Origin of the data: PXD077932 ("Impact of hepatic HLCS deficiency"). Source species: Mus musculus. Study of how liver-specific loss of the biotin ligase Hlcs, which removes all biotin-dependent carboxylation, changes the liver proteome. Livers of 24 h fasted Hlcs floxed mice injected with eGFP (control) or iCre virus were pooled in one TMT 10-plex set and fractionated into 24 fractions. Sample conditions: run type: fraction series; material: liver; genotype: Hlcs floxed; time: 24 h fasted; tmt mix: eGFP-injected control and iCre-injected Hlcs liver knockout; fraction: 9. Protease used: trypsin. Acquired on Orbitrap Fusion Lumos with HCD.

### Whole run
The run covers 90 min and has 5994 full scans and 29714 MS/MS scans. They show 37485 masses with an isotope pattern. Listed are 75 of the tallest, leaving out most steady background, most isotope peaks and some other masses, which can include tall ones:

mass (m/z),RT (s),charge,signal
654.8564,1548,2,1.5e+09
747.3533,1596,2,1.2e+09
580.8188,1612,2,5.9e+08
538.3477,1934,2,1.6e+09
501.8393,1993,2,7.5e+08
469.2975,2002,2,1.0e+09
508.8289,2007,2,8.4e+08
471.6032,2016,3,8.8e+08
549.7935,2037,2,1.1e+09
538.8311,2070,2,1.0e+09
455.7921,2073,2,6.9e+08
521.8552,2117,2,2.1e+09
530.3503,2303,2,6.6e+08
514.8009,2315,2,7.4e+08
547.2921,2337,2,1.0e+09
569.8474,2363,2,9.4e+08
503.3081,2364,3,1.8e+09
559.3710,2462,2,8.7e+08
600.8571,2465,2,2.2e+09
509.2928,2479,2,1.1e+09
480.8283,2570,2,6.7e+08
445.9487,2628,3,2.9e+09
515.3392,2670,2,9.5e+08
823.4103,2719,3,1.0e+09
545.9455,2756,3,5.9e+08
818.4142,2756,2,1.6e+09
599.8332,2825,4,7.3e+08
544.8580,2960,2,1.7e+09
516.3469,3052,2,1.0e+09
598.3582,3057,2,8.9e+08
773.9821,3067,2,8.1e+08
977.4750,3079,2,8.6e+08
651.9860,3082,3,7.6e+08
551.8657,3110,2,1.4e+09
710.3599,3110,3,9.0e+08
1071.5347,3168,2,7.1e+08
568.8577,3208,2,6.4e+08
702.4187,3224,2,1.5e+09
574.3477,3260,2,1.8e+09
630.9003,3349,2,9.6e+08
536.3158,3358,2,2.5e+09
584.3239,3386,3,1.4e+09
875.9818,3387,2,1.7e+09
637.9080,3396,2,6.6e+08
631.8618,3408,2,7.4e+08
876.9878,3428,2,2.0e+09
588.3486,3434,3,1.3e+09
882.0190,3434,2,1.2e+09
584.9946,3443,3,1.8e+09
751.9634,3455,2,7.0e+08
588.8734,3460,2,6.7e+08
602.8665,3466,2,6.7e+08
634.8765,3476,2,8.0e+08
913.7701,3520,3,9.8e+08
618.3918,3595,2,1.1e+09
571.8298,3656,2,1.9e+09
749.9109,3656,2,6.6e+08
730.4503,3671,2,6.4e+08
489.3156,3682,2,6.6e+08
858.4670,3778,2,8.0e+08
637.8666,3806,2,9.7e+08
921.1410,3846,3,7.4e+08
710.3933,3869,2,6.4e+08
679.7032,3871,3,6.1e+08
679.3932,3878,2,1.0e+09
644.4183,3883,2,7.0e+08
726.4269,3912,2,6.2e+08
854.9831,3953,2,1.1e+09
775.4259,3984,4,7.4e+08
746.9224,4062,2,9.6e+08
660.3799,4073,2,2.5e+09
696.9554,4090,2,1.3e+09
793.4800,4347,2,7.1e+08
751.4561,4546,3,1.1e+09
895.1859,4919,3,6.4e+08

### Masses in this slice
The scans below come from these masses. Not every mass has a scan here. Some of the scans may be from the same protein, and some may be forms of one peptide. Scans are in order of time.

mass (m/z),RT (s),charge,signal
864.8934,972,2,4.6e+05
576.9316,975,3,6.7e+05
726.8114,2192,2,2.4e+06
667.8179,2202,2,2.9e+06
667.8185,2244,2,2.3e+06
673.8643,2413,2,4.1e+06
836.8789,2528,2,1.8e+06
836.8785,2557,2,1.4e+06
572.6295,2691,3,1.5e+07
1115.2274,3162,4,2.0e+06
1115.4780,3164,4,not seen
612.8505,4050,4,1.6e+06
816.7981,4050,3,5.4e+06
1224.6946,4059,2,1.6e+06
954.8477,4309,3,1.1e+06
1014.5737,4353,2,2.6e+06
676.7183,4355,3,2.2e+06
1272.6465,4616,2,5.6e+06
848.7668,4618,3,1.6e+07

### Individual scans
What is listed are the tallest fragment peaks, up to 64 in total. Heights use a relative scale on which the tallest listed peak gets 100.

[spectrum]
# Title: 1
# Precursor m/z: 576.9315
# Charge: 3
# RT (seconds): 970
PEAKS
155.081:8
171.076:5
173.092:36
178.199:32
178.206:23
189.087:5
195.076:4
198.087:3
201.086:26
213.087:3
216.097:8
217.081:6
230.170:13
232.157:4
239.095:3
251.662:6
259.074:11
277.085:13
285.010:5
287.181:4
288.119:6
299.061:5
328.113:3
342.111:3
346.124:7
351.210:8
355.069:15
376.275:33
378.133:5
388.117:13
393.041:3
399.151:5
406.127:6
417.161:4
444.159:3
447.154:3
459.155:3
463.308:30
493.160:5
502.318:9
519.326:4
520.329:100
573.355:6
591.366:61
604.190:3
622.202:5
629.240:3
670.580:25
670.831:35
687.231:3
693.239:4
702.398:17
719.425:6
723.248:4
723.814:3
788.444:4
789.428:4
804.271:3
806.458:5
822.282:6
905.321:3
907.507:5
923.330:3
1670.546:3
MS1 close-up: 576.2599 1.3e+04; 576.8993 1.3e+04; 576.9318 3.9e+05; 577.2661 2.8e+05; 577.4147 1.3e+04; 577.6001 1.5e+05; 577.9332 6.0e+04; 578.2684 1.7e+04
Peak identities:
  376.28 y1 +K[TMT6plex]
  463.31 y2 +S
  232.16 y2^2
  520.33 y3 +G
  591.37 y4 +A
  719.43 y5 +Q
  806.46 y6 +S
  907.51 y7 +T
  201.09 b2 +AE
  288.12 b3 +S
  417.16 b4 +E
  693.24 b6 +EM[Oxidation]
  822.28 b7 +E
  923.33 b8 +T
  502.32 y3-H2O
  251.66 y3-H2O^2
  573.36 y4-H2O
  287.18 y4-H2O^2
  702.40 y5-NH3
  351.21 y5-H2O^2
  788.44 y6-H2O
  789.43 y6-NH3
  399.15 b4-H2O
  629.24 b6-CH4SO
  804.27 b7-H2O
  905.32 b8-H2O
  173.09 a2
  171.08 internal TS-H2O
  189.09 internal TS
  198.09 internal SQ-H2O
  216.10 internal SQ
  217.08 internal ES
  259.07 internal EM[Oxidation]-H2O
  277.09 internal EM[Oxidation]
  328.11 internal ESE-H2O
  346.12 internal ESE
  378.13 internal M[Oxidation]ET
  388.12 internal EEM[Oxidation]-H2O
  406.13 internal EEM[Oxidation]
  493.16 internal SEEM[Oxidation]
  230.17 tag ion
Best hit: AESEEM[Oxidation]ETSQAGSK[TMT6plex] - 99%
Source protein: Heat shock 70 kDa protein 4 (Hspa4, Q61316)

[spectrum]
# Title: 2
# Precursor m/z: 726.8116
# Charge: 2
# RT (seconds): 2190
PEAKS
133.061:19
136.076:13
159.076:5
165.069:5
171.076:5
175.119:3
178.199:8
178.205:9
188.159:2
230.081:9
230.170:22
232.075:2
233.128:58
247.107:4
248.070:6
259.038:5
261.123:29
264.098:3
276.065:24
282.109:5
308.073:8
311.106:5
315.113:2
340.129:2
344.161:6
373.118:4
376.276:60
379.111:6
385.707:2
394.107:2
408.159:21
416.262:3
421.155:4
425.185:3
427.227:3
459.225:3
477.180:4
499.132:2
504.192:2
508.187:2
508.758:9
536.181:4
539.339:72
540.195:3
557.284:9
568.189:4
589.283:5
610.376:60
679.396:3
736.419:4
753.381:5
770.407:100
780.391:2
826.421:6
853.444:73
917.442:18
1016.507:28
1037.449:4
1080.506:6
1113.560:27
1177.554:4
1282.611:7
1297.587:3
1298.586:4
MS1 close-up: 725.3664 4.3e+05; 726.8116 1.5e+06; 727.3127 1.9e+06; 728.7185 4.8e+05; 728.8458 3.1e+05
Peak identities:
  376.28 y1 +K[TMT6plex]
  539.34 y2 +Y
  610.38 y3 +A
  770.41 y4 +C[Carbamidomethyl]
  385.71 y4^2
  917.44 y5 +M[Oxidation]
  459.23 y5^2
  1080.51 y6 +Y
  1177.55 y7 +P
  589.28 y7^2
  276.07 b2 +DC[Carbamidomethyl]
  373.12 b3 +P
  536.18 b4 +Y
  753.38 y4-NH3
  853.44 y5-CH4SO
  427.23 y5-CH4SO^2
  1016.51 y6-CH4SO
  1113.56 y7-CH4SO
  557.28 y7-CH4SO^2
  248.07 a2
  508.19 a4
  232.08 internal C[Carbamidomethyl]A
  233.13 internal PY-CO
  261.12 internal PY
  308.07 internal M[Oxidation]C[Carbamidomethyl]
  311.11 internal YM[Oxidation]
  379.11 internal M[Oxidation]C[Carbamidomethyl]A
  408.16 internal PYM[Oxidation]
  421.16 internal C[Carbamidomethyl]PY
  568.19 internal C[Carbamidomethyl]PYM[Oxidation]
  136.08 imm Y
  230.17 tag ion
Best hit: DC[Carbamidomethyl]PYM[Oxidation]C[Carbamidomethyl]AYK[TMT6plex] - 99%
Source protein: Phosphatidylinositol transfer protein alpha isoform (Pitpna, P53810)

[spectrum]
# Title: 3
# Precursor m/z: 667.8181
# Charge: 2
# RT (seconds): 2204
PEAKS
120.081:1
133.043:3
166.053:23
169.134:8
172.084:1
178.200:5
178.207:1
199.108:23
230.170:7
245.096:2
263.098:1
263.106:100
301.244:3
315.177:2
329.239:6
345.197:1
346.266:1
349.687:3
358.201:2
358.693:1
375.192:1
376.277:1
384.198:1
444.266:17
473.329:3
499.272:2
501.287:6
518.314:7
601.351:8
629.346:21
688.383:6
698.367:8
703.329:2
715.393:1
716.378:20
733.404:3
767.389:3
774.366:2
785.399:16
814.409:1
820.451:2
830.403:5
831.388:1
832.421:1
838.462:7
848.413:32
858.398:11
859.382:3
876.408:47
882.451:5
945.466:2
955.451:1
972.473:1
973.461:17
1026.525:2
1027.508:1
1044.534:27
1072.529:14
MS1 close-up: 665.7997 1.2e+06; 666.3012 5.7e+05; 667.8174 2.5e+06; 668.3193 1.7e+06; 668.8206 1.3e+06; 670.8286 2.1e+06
Peak identities:
  166.05 y1 +M[Oxidation]
  263.11 y2 +P
  329.24 b1 +[TMT6plex]-V
  444.27 b2 +D
  501.29 b3 +G
  629.35 b4 +Q
  716.38 b5 +S
  876.41 b6 +C[Carbamidomethyl]
  973.46 b7 +P
  1072.53 b8 +V
  199.11 y2-CH4SO
  245.10 y2-H2O
  698.37 b5-H2O
  858.40 b6-H2O
  859.38 b6-NH3
  955.45 b7-H2O
  301.24 a1
  601.35 a4
  688.38 a5
  848.41 a6
  945.47 a7
  1044.53 a8
  133.04 imm C(cam)
  230.17 tag ion
Best hit: [TMT6plex]-VDGQSC[Carbamidomethyl]PVPM[Oxidation] - 98%
Source protein: Antithrombin-III (Serpinc1, P32261)

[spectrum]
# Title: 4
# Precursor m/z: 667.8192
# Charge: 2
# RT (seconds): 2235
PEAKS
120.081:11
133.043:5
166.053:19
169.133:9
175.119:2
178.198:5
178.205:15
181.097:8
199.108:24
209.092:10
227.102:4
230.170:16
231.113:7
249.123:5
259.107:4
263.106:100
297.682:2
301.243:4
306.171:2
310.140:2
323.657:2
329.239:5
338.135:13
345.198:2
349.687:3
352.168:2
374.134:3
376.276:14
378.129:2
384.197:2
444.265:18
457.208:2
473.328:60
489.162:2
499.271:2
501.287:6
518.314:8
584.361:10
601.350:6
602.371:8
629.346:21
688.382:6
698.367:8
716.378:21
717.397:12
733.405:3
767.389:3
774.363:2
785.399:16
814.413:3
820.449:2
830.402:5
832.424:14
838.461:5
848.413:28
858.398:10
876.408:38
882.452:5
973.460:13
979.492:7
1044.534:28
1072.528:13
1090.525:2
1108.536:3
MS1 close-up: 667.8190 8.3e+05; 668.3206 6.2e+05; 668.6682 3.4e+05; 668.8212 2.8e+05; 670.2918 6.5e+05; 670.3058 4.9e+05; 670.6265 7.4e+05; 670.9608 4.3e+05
Same precursor as scan 3. Shared peaks include that scan's b3, b4, b5, b6, b7, b8, y1 and y2.
Peak identities:
  166.05 y1 +M[Oxidation]
  263.11 y2 +P
  329.24 b1 +[TMT6plex]-V
  444.27 b2 +D
  501.29 b3 +G
  629.35 b4 +Q
  716.38 b5 +S
  876.41 b6 +C[Carbamidomethyl]
  973.46 b7 +P
  1072.53 b8 +V
  199.11 y2-CH4SO
  698.37 b5-H2O
  858.40 b6-H2O
  301.24 a1
  601.35 a4
  688.38 a5
  848.41 a6
  1044.53 a8
  133.04 imm C(cam)
  230.17 tag ion
Best hit: [TMT6plex]-VDGQSC[Carbamidomethyl]PVPM[Oxidation] - 98%
Source protein: Antithrombin-III (Serpinc1, P32261)

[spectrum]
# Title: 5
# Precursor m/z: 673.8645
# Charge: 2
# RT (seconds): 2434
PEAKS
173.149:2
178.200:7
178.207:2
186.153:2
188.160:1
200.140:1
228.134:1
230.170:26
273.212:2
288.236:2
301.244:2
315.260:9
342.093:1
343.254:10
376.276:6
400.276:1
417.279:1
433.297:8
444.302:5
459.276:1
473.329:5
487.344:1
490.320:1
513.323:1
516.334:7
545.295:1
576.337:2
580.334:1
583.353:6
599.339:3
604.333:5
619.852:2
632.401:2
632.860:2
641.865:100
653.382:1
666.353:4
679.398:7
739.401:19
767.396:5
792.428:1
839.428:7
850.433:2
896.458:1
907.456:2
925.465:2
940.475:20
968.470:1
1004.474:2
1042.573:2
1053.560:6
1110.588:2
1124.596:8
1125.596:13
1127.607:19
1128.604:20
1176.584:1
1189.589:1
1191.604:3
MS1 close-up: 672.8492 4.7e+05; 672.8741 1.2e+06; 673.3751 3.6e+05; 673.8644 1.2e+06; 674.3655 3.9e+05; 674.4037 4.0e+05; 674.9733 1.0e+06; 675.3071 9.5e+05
Peak identities:
  376.28 y1 +K[TMT6plex]
  433.30 y2 +G
  580.33 y3 +M[Oxidation]
  1004.47 y6 +TC[Carbamidomethyl]Y
  343.25 b1 +[TMT6plex]-I
  444.30 b2 +T
  604.33 b3 +C[Carbamidomethyl]
  767.40 b4 +Y
  516.33 y3-CH4SO
  679.40 y4-CH4SO
  839.43 y5-CH4SO
  940.48 y6-CH4SO
  850.43 b5-CH4SO
  907.46 b6-CH4SO
  315.26 a1
  576.34 a3
  739.40 a4
  641.87 prec-CH4SO^2
  230.17 tag ion
Best hit: [TMT6plex]-ITC[Carbamidomethyl]YM[Oxidation]GK[TMT6plex] - 90%
Source protein: Complement factor H (Cfh, P06909)

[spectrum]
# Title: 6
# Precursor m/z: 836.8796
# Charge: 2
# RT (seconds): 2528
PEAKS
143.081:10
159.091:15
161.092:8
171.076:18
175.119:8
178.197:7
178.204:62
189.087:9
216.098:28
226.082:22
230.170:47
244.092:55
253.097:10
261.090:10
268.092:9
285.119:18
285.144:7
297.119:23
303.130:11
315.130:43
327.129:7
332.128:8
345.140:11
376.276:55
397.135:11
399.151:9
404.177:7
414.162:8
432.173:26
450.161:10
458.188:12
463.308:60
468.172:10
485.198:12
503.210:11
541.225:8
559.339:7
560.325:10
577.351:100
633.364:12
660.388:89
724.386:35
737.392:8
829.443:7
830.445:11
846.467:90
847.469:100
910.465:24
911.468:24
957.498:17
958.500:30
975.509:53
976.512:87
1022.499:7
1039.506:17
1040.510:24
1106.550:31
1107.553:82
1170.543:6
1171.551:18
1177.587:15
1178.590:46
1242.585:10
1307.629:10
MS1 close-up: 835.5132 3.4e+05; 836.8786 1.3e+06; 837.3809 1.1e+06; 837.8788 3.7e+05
Peak identities:
  376.28 y1 +K[TMT6plex]
  463.31 y2 +S
  577.35 y3 +N
  724.39 y4 +M[Oxidation]
  910.47 y5 +W
  1039.51 y6 +E
  1170.54 y7 +M
  189.09 b2 +ST
  303.13 b3 +N
  432.17 b4 +E
  503.21 b5 +A
  559.34 y3-H2O
  560.33 y3-NH3
  660.39 y4-CH4SO
  846.47 y5-CH4SO
  975.51 y6-CH4SO
  1106.55 y7-CH4SO
  1177.59 y8-CH4SO
  171.08 b2-H2O
  285.12 b3-H2O
  414.16 b4-H2O
  485.20 b5-H2O
  161.09 a2
  404.18 a4
  297.12 internal NEA-H2O
  315.13 internal NEA
  327.13 internal TNE-H2O
  332.13 internal EAM
  345.14 internal TNE
  159.09 imm W
  230.17 tag ion
  911.47 y5 13C
Best hit: STNEAMEWM[Oxidation]NSK[TMT6plex] - 99%
Source protein: Heat shock 70 kDa protein 4 (Hspa4, Q61316)

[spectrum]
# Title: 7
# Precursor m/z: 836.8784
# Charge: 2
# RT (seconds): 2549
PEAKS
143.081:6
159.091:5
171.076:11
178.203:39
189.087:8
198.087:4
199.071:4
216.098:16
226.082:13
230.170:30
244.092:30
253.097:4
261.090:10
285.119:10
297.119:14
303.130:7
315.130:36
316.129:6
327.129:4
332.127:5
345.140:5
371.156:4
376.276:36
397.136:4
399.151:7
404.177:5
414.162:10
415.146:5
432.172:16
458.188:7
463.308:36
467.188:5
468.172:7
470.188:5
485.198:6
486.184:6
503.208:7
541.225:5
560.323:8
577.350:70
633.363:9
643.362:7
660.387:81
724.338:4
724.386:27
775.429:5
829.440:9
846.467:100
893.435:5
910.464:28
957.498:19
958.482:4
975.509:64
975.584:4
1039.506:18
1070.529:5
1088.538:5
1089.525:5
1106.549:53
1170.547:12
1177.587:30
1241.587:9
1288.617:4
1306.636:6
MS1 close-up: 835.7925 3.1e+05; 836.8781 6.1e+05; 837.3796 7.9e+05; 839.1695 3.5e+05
The same precursor as scan 6 and at about the same time. Shared peaks include that scan's b5, y1, y2, y3, y4, y5, y6 and y7.
Peak identities:
  376.28 y1 +K[TMT6plex]
  463.31 y2 +S
  577.35 y3 +N
  724.39 y4 +M[Oxidation]
  910.46 y5 +W
  1039.51 y6 +E
  1170.55 y7 +M
  1241.59 y8 +A
  189.09 b2 +ST
  303.13 b3 +N
  432.17 b4 +E
  503.21 b5 +A
  560.32 y3-NH3
  660.39 y4-CH4SO
  846.47 y5-CH4SO
  893.44 y5-NH3
  975.51 y6-CH4SO
  1106.55 y7-CH4SO
  1177.59 y8-CH4SO
  1306.64 y9-CH4SO
  171.08 b2-H2O
  285.12 b3-H2O
  414.16 b4-H2O
  415.15 b4-NH3
  485.20 b5-H2O
  486.18 b5-NH3
  404.18 a4
  297.12 internal NEA-H2O
  315.13 internal NEA
  327.13 internal TNE-H2O
  332.13 internal EAM
  345.14 internal TNE
  159.09 imm W
  230.17 tag ion
Best hit: STNEAMEWM[Oxidation]NSK[TMT6plex] - 99%
Source protein: Heat shock 70 kDa protein 4 (Hspa4, Q61316)

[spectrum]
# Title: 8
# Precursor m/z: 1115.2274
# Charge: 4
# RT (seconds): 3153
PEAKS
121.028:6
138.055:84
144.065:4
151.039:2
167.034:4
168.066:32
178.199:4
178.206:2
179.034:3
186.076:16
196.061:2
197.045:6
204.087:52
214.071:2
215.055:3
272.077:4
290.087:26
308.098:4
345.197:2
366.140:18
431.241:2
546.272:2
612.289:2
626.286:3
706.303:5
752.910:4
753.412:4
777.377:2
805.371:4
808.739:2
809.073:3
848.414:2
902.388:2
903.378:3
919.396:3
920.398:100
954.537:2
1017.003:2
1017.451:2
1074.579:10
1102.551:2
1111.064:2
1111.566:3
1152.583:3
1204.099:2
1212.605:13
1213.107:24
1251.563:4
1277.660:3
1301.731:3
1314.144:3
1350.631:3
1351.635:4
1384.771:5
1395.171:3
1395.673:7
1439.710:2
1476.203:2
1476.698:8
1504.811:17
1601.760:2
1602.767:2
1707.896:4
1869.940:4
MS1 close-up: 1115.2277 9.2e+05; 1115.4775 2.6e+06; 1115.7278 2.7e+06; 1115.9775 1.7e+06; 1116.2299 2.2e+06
Peak identities:
  1301.73 y12
  345.20 b1 +[TMT6plex]-D
  546.27 b3 +NS
  706.30 b4 +C[Carbamidomethyl]
  805.37 b5 +V
  920.40 b6 +D
  1017.45 b7 +P
  1251.56 b9 +PH
  626.29 b9^2
  1350.63 b10 +V
  902.39 b6-H2O
  903.38 b6-NH3
  431.24 a2
  777.38 a5
  138.06 HexNAc fragment
  144.07 HexNAc fragment
  168.07 HexNAc-2H2O
  186.08 HexNAc-H2O
  204.09 HexNAc
  290.09 NeuGc-H2O
  308.10 NeuGc
  366.14 HexHexNAc
  808.74 Y1^3
  1111.06 Y0^2
  1212.61 Y1^2
  1314.14 Y2^2
  1395.17 Y3^2
  1476.20 Y4^2
  809.07 Y1^3 13C
  1111.57 Y0^2 13C
  1213.11 Y1^2 13C
  1351.64 b10 13C
  1395.67 Y3^2 13C
Best hit: [TMT6plex]-DNSC[Carbamidomethyl]VDPPHVPNATIVTR plus an N-glycan of composition HexNAc4Hex5NeuGc2 (+2236.762 Da), site not determined - 90%
Source protein: Complement factor H (Cfh, P06909)

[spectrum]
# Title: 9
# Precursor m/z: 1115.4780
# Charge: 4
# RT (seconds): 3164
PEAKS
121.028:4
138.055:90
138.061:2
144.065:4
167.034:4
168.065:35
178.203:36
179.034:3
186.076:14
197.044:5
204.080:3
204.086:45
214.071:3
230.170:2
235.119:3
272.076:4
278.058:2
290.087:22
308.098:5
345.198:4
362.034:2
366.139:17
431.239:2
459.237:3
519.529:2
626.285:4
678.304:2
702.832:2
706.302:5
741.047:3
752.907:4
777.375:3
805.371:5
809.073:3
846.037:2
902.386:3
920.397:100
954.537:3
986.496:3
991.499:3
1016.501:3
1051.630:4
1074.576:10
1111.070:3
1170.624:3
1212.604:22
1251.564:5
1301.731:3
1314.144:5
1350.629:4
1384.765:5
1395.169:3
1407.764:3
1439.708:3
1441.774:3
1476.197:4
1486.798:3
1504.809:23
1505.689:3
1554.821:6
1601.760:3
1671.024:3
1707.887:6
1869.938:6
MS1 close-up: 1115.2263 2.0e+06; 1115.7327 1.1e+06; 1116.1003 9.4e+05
Peak identities: nothing assigned
Best hit: unidentified

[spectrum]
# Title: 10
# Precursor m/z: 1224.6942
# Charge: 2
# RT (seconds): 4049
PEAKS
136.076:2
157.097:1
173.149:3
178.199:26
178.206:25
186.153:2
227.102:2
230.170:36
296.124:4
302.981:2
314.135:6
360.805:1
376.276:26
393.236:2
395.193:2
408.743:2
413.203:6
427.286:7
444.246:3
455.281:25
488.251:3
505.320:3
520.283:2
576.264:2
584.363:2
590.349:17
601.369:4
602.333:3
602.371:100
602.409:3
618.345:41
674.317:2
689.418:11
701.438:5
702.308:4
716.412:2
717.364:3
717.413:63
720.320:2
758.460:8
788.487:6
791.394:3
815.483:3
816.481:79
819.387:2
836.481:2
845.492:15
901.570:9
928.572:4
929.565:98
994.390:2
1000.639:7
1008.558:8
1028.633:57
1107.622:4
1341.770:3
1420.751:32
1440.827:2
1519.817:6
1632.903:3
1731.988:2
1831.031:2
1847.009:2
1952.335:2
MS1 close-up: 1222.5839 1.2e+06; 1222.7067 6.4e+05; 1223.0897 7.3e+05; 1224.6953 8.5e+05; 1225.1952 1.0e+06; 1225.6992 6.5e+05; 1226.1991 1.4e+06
Peak identities:
  376.28 y1 +K[TMT6plex]
  505.32 y2 +E
  602.37 y3 +P
  701.44 y4 +V
  758.46 y5 +G
  845.49 y6 +S
  1008.56 y7 +Y
  1107.62 y8 +V
  1420.75 y11 +PSE
  1519.82 y12 +V
  1632.90 y13 +L
  1831.03 y15 +VV
  455.28 b2 +[TMT6plex]-PQ
  618.35 b3 +Y
  717.41 b4 +V
  816.48 b5 +V
  929.57 b6 +L
  1028.63 b7 +V
  1341.77 b10 +PSE
  1440.83 b11 +V
  1847.01 b15
  584.36 y3-H2O
  427.29 a2
  590.35 a3
  689.42 a4
  788.49 a5
  901.57 a6
  1000.64 a7
  157.10 internal GV
  227.10 internal PE
  296.12 internal PSE-H2O
  314.14 internal PSE
  413.20 internal VPSE
  576.26 internal PSEVY
  136.08 imm Y
  230.17 tag ion
Best hit: [TMT6plex]-PQYVVLVPSEVYSGVPEK[TMT6plex] - 99%
Source protein: Pregnancy zone protein (Pzp, Q61838)

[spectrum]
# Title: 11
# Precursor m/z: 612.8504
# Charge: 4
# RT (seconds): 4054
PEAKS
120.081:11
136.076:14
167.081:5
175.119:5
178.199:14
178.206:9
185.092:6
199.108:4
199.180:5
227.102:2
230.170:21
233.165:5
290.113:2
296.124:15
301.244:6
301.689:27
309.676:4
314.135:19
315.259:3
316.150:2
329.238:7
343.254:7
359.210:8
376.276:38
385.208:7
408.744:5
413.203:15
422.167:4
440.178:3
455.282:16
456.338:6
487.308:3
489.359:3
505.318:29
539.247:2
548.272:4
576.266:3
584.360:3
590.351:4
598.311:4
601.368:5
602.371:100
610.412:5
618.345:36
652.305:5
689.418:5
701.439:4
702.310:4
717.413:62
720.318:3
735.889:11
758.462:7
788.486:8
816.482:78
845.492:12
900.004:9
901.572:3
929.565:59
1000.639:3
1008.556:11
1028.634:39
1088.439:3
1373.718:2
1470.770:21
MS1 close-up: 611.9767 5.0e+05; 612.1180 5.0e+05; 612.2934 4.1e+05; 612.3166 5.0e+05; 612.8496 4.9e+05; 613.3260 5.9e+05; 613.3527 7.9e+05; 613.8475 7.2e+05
Same neutral mass as scan 10, at another charge and at about the same time. Recurring here: scan 10's b7, y1, y2, y3, y4, y5, y6 and y7.
Peak identities:
  376.28 y1 +K[TMT6plex]
  505.32 y2 +E
  602.37 y3 +P
  301.69 y3^2
  701.44 y4 +V
  758.46 y5 +G
  845.49 y6 +S
  1008.56 y7 +Y
  455.28 b2 +[TMT6plex]-PQ
  618.35 b3 +Y
  717.41 b4 +V
  816.48 b5 +V
  929.57 b6 +L
  1028.63 b7 +V
  487.31 y2-H2O
  584.36 y3-H2O
  590.35 a3
  689.42 a4
  788.49 a5
  901.57 a6
  1000.64 a7
  167.08 internal PS-H2O
  185.09 internal PS
  199.11 internal PE-CO
  227.10 internal PE
  296.12 internal PSE-H2O
  314.14 internal PSE
  316.15 internal SEV
  413.20 internal VPSE
  576.27 internal PSEVY
  136.08 imm Y
  230.17 tag ion
Best hit: [TMT6plex]-PQYVVLVPSEVYSGVPEK[TMT6plex] - 99%
Source protein: Pregnancy zone protein (Pzp, Q61838)

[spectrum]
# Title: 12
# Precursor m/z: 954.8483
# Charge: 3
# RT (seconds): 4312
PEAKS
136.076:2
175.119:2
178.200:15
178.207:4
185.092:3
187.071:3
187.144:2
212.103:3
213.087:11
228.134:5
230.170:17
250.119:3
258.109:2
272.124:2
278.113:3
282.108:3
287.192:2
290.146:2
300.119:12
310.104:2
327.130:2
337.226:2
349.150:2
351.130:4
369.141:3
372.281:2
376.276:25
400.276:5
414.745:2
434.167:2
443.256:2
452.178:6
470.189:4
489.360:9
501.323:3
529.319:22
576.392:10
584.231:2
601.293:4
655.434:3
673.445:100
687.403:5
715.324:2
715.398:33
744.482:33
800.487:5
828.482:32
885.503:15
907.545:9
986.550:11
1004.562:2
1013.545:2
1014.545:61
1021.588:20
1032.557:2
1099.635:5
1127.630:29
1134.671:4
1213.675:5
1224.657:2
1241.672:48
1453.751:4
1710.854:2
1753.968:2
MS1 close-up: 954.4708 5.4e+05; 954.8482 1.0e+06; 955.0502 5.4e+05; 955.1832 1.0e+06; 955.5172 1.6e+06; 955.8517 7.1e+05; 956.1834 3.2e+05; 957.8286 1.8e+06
Peak identities:
  376.28 y1 +K[TMT6plex]
  489.36 y2 +L
  576.39 y3 +S
  673.45 y4 +P
  337.23 y4^2
  744.48 y5 +A
  907.55 y6 +Y
  1021.59 y7 +N
  1134.67 y8 +I
  287.19 b1 +[TMT6plex]-G
  400.28 b2 +L
  529.32 b3 +E
  715.40 b4 +W
  828.48 b5 +I
  885.50 b6 +G
  1014.55 b7 +E
  1127.63 b8 +I
  1241.67 b9 +N
  1453.75 b11 +PD
  655.43 y4-H2O
  1004.56 y7-NH3
  1224.66 b9-NH3
  1710.85 b14-H2O
  372.28 a2
  501.32 a3
  687.40 a4
  800.49 a5
  986.55 a7
  1099.64 a8
  1213.68 a9
  185.09 internal PS
  187.07 internal GE
  212.10 internal NP
  213.09 internal PD
  228.13 internal IN
  250.12 internal NY-CO
  278.11 internal NY
  282.11 internal PDS-H2O
  300.12 internal PDS
  327.13 internal NPD
  349.15 internal NYA
  136.08 imm Y
  230.17 tag ion
Best hit: [TMT6plex]-GLEWIGEINPDSSTINYAPSLK[TMT6plex] - 99%
Source protein: Igh protein (Igh, Q4V9Z4)

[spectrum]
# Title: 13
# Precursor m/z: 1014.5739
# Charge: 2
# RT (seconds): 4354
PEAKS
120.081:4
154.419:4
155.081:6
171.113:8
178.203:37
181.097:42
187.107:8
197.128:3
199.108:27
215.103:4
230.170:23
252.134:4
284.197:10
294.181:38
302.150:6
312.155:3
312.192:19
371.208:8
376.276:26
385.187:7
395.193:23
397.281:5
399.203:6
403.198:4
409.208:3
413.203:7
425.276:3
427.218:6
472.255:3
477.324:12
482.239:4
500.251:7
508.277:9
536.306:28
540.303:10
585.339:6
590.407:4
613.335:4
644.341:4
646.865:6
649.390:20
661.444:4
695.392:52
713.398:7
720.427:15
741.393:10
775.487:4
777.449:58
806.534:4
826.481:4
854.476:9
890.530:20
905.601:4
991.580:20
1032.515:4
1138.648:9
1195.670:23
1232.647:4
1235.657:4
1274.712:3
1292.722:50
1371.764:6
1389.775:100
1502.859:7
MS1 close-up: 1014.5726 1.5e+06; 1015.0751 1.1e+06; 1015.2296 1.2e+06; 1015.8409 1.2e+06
Peak identities:
  376.28 y1 +K[TMT6plex]
  536.31 y2 +C[Carbamidomethyl]
  649.39 y3 +I
  720.43 y4 +A
  777.45 y5 +G
  890.53 y6 +I
  991.58 y7 +T
  1138.65 y8 +F
  1195.67 y9 +G
  1292.72 y10 +P
  646.87 y10^2
  1389.78 y11 +P
  695.39 y11^2
  1502.86 y12 +L
  215.10 b2 +DV
  312.16 b3 +P
  413.20 b4 +T
  1274.71 y10-H2O
  1371.76 y11-H2O
  395.19 b4-H2O
  508.28 b5-H2O
  187.11 a2
  155.08 internal PG
  171.11 internal IG
  181.10 internal PT-H2O
  197.13 internal VP
  199.11 internal PT
  252.13 internal PPG
  294.18 internal PTI-H2O
  302.15 internal PGF
  312.19 internal PTI
  399.20 internal PPGF
  403.20 internal PGFT
  425.28 internal PTIL
  500.25 internal PPGFT
  613.34 internal PPGFTI
  120.08 imm F
  230.17 tag ion
Best hit: DVPTILPPGFTIGAIC[Carbamidomethyl]K[TMT6plex] - 99%
Source protein: Porphobilinogen deaminase (Hmbs, P22907)

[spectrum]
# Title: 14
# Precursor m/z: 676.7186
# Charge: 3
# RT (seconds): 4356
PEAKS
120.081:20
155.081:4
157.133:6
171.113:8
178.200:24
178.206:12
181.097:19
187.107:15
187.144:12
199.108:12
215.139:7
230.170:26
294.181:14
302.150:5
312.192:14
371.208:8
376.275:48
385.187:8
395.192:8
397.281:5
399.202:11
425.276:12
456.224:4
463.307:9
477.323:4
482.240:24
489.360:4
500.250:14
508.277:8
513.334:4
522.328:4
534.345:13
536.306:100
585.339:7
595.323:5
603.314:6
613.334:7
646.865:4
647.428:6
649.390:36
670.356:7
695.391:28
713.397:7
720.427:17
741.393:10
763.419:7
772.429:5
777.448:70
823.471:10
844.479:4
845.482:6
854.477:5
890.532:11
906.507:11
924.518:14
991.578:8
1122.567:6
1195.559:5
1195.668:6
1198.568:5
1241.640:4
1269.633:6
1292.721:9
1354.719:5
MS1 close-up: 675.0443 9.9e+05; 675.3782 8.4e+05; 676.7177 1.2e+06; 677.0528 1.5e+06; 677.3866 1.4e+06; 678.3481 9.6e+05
The same neutral mass as scan 13, in a different charge state and at about the same time. Recurring here: scan 13's y4, y5, y6, y7, y9, y10, y10^2 and y11^2.
Peak identities:
  376.28 y1 +K[TMT6plex]
  536.31 y2 +C[Carbamidomethyl]
  649.39 y3 +I
  720.43 y4 +A
  777.45 y5 +G
  890.53 y6 +I
  991.58 y7 +T
  1195.67 y9 +GF
  1292.72 y10 +P
  646.87 y10^2
  695.39 y11^2 +P
  395.19 b4-H2O
  508.28 b5-H2O
  187.11 a2
  155.08 internal PG
  171.11 internal IG
  181.10 internal PT-H2O
  187.14 internal TI-CO
  199.11 internal PT
  215.14 internal TI
  294.18 internal PTI-H2O
  302.15 internal PGF
  312.19 internal PTI
  399.20 internal PPGF
  425.28 internal PTIL
  500.25 internal PPGFT
  522.33 internal PTILP
  613.33 internal PPGFTI
  120.08 imm F
  230.17 tag ion
Best hit: DVPTILPPGFTIGAIC[Carbamidomethyl]K[TMT6plex] - 99%
Source protein: Porphobilinogen deaminase (Hmbs, P22907)

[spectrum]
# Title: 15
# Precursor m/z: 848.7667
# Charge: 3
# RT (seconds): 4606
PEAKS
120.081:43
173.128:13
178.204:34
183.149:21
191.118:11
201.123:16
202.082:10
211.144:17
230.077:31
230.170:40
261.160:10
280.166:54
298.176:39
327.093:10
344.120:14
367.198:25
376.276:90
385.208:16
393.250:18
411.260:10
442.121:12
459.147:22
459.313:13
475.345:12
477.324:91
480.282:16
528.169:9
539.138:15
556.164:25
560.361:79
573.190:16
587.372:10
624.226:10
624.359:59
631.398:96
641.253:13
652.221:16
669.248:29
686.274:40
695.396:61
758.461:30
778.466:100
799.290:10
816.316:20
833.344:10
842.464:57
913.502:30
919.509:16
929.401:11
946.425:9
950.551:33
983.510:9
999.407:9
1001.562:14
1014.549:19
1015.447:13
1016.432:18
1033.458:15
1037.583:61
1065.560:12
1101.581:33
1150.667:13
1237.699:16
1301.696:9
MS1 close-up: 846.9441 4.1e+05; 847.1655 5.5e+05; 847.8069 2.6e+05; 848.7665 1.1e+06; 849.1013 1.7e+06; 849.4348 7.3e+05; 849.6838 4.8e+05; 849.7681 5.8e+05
Peak identities:
  376.28 y1 +K[TMT6plex]
  477.32 y2 +T
  624.36 y3 +M[Oxidation]
  695.40 y4 +A
  842.46 y5 +F
  913.50 y6 +A
  1014.55 y7 +T
  1101.58 y8 +S
  1301.70 y10 +SI
  230.08 b2 +ND
  344.12 b3 +N
  459.15 b4 +D
  573.19 b5 +N
  686.27 b6 +I
  833.34 b7 +F
  946.43 b8 +L
  1033.46 b9 +S
  459.31 y2-H2O
  560.36 y3-CH4SO
  631.40 y4-CH4SO
  778.47 y5-CH4SO
  950.55 y7-CH4SO
  1037.58 y8-CH4SO
  1150.67 y9-CH4SO
  1237.70 y10-CH4SO
  327.09 b3-NH3
  442.12 b4-NH3
  556.16 b5-NH3
  669.25 b6-NH3
  816.32 b7-NH3
  929.40 b8-NH3
  1015.45 b9-H2O
  1016.43 b9-NH3
  202.08 a2
  173.13 internal LS-CO
  183.15 internal PL-CO
  201.12 internal LS
  211.14 internal PL
  261.16 internal IF
  280.17 internal LSP-H2O
  298.18 internal LSP
  385.21 internal SPLS
  411.26 internal LSPL
  120.08 imm F
  230.17 tag ion
Best hit: NDNDNIFLSPLSISTAFAM[Oxidation]TK[TMT6plex] - 99%
Source protein: Antithrombin-III (Serpinc1, P32261)

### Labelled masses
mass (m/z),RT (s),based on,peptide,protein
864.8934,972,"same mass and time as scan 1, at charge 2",AESEEM[Oxidation]ETSQAGSK[TMT6plex],Hspa4
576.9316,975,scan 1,AESEEM[Oxidation]ETSQAGSK[TMT6plex],Hspa4
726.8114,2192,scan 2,DC[Carbamidomethyl]PYM[Oxidation]C[Carbamidomethyl]AYK[TMT6plex],Pitpna
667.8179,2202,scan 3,[TMT6plex]-VDGQSC[Carbamidomethyl]PVPM[Oxidation],Serpinc1
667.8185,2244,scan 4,[TMT6plex]-VDGQSC[Carbamidomethyl]PVPM[Oxidation],Serpinc1
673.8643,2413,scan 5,[TMT6plex]-ITC[Carbamidomethyl]YM[Oxidation]GK[TMT6plex],Cfh
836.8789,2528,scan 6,STNEAMEWM[Oxidation]NSK[TMT6plex],Hspa4
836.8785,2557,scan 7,STNEAMEWM[Oxidation]NSK[TMT6plex],Hspa4
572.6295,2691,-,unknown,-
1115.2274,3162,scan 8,[TMT6plex]-DNSC[Carbamidomethyl]VDPPHVPNATIVTR with an N-glycan of composition HexNAc4Hex5NeuGc2 (+2236.762 Da); the site is not settled,Cfh
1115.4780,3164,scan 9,unknown,-
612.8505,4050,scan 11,[TMT6plex]-PQYVVLVPSEVYSGVPEK[TMT6plex],Pzp
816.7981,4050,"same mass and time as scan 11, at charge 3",[TMT6plex]-PQYVVLVPSEVYSGVPEK[TMT6plex],Pzp
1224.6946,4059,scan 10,[TMT6plex]-PQYVVLVPSEVYSGVPEK[TMT6plex],Pzp
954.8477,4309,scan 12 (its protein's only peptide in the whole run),[TMT6plex]-GLEWIGEINPDSSTINYAPSLK[TMT6plex],Igh (rests on one peptide)
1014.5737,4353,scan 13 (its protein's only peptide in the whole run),DVPTILPPGFTIGAIC[Carbamidomethyl]K[TMT6plex],Hmbs (rests on one peptide)
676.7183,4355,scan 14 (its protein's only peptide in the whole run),DVPTILPPGFTIGAIC[Carbamidomethyl]K[TMT6plex],Hmbs (rests on one peptide)
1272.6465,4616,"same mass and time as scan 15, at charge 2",NDNDNIFLSPLSISTAFAM[Oxidation]TK[TMT6plex],Serpinc1
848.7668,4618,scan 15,NDNDNIFLSPLSISTAFAM[Oxidation]TK[TMT6plex],Serpinc1

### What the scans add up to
- Scans 1, 6 and 7: 2 peptides of Heat shock 70 kDa protein 4 (Hspa4, Q61316). These scans cover residues 546-559 and 738-749 of its 841 residues.
- Scans 3, 4 and 15: 2 peptides of Antithrombin-III (Serpinc1, P32261). These scans cover residues 104-124 and 275-284 of its 465 residues.
- Scans 5 and 8: 2 peptides of Complement factor H (Cfh, P06909). These scans cover residues 918-924 and 1050-1067 of its 1234 residues.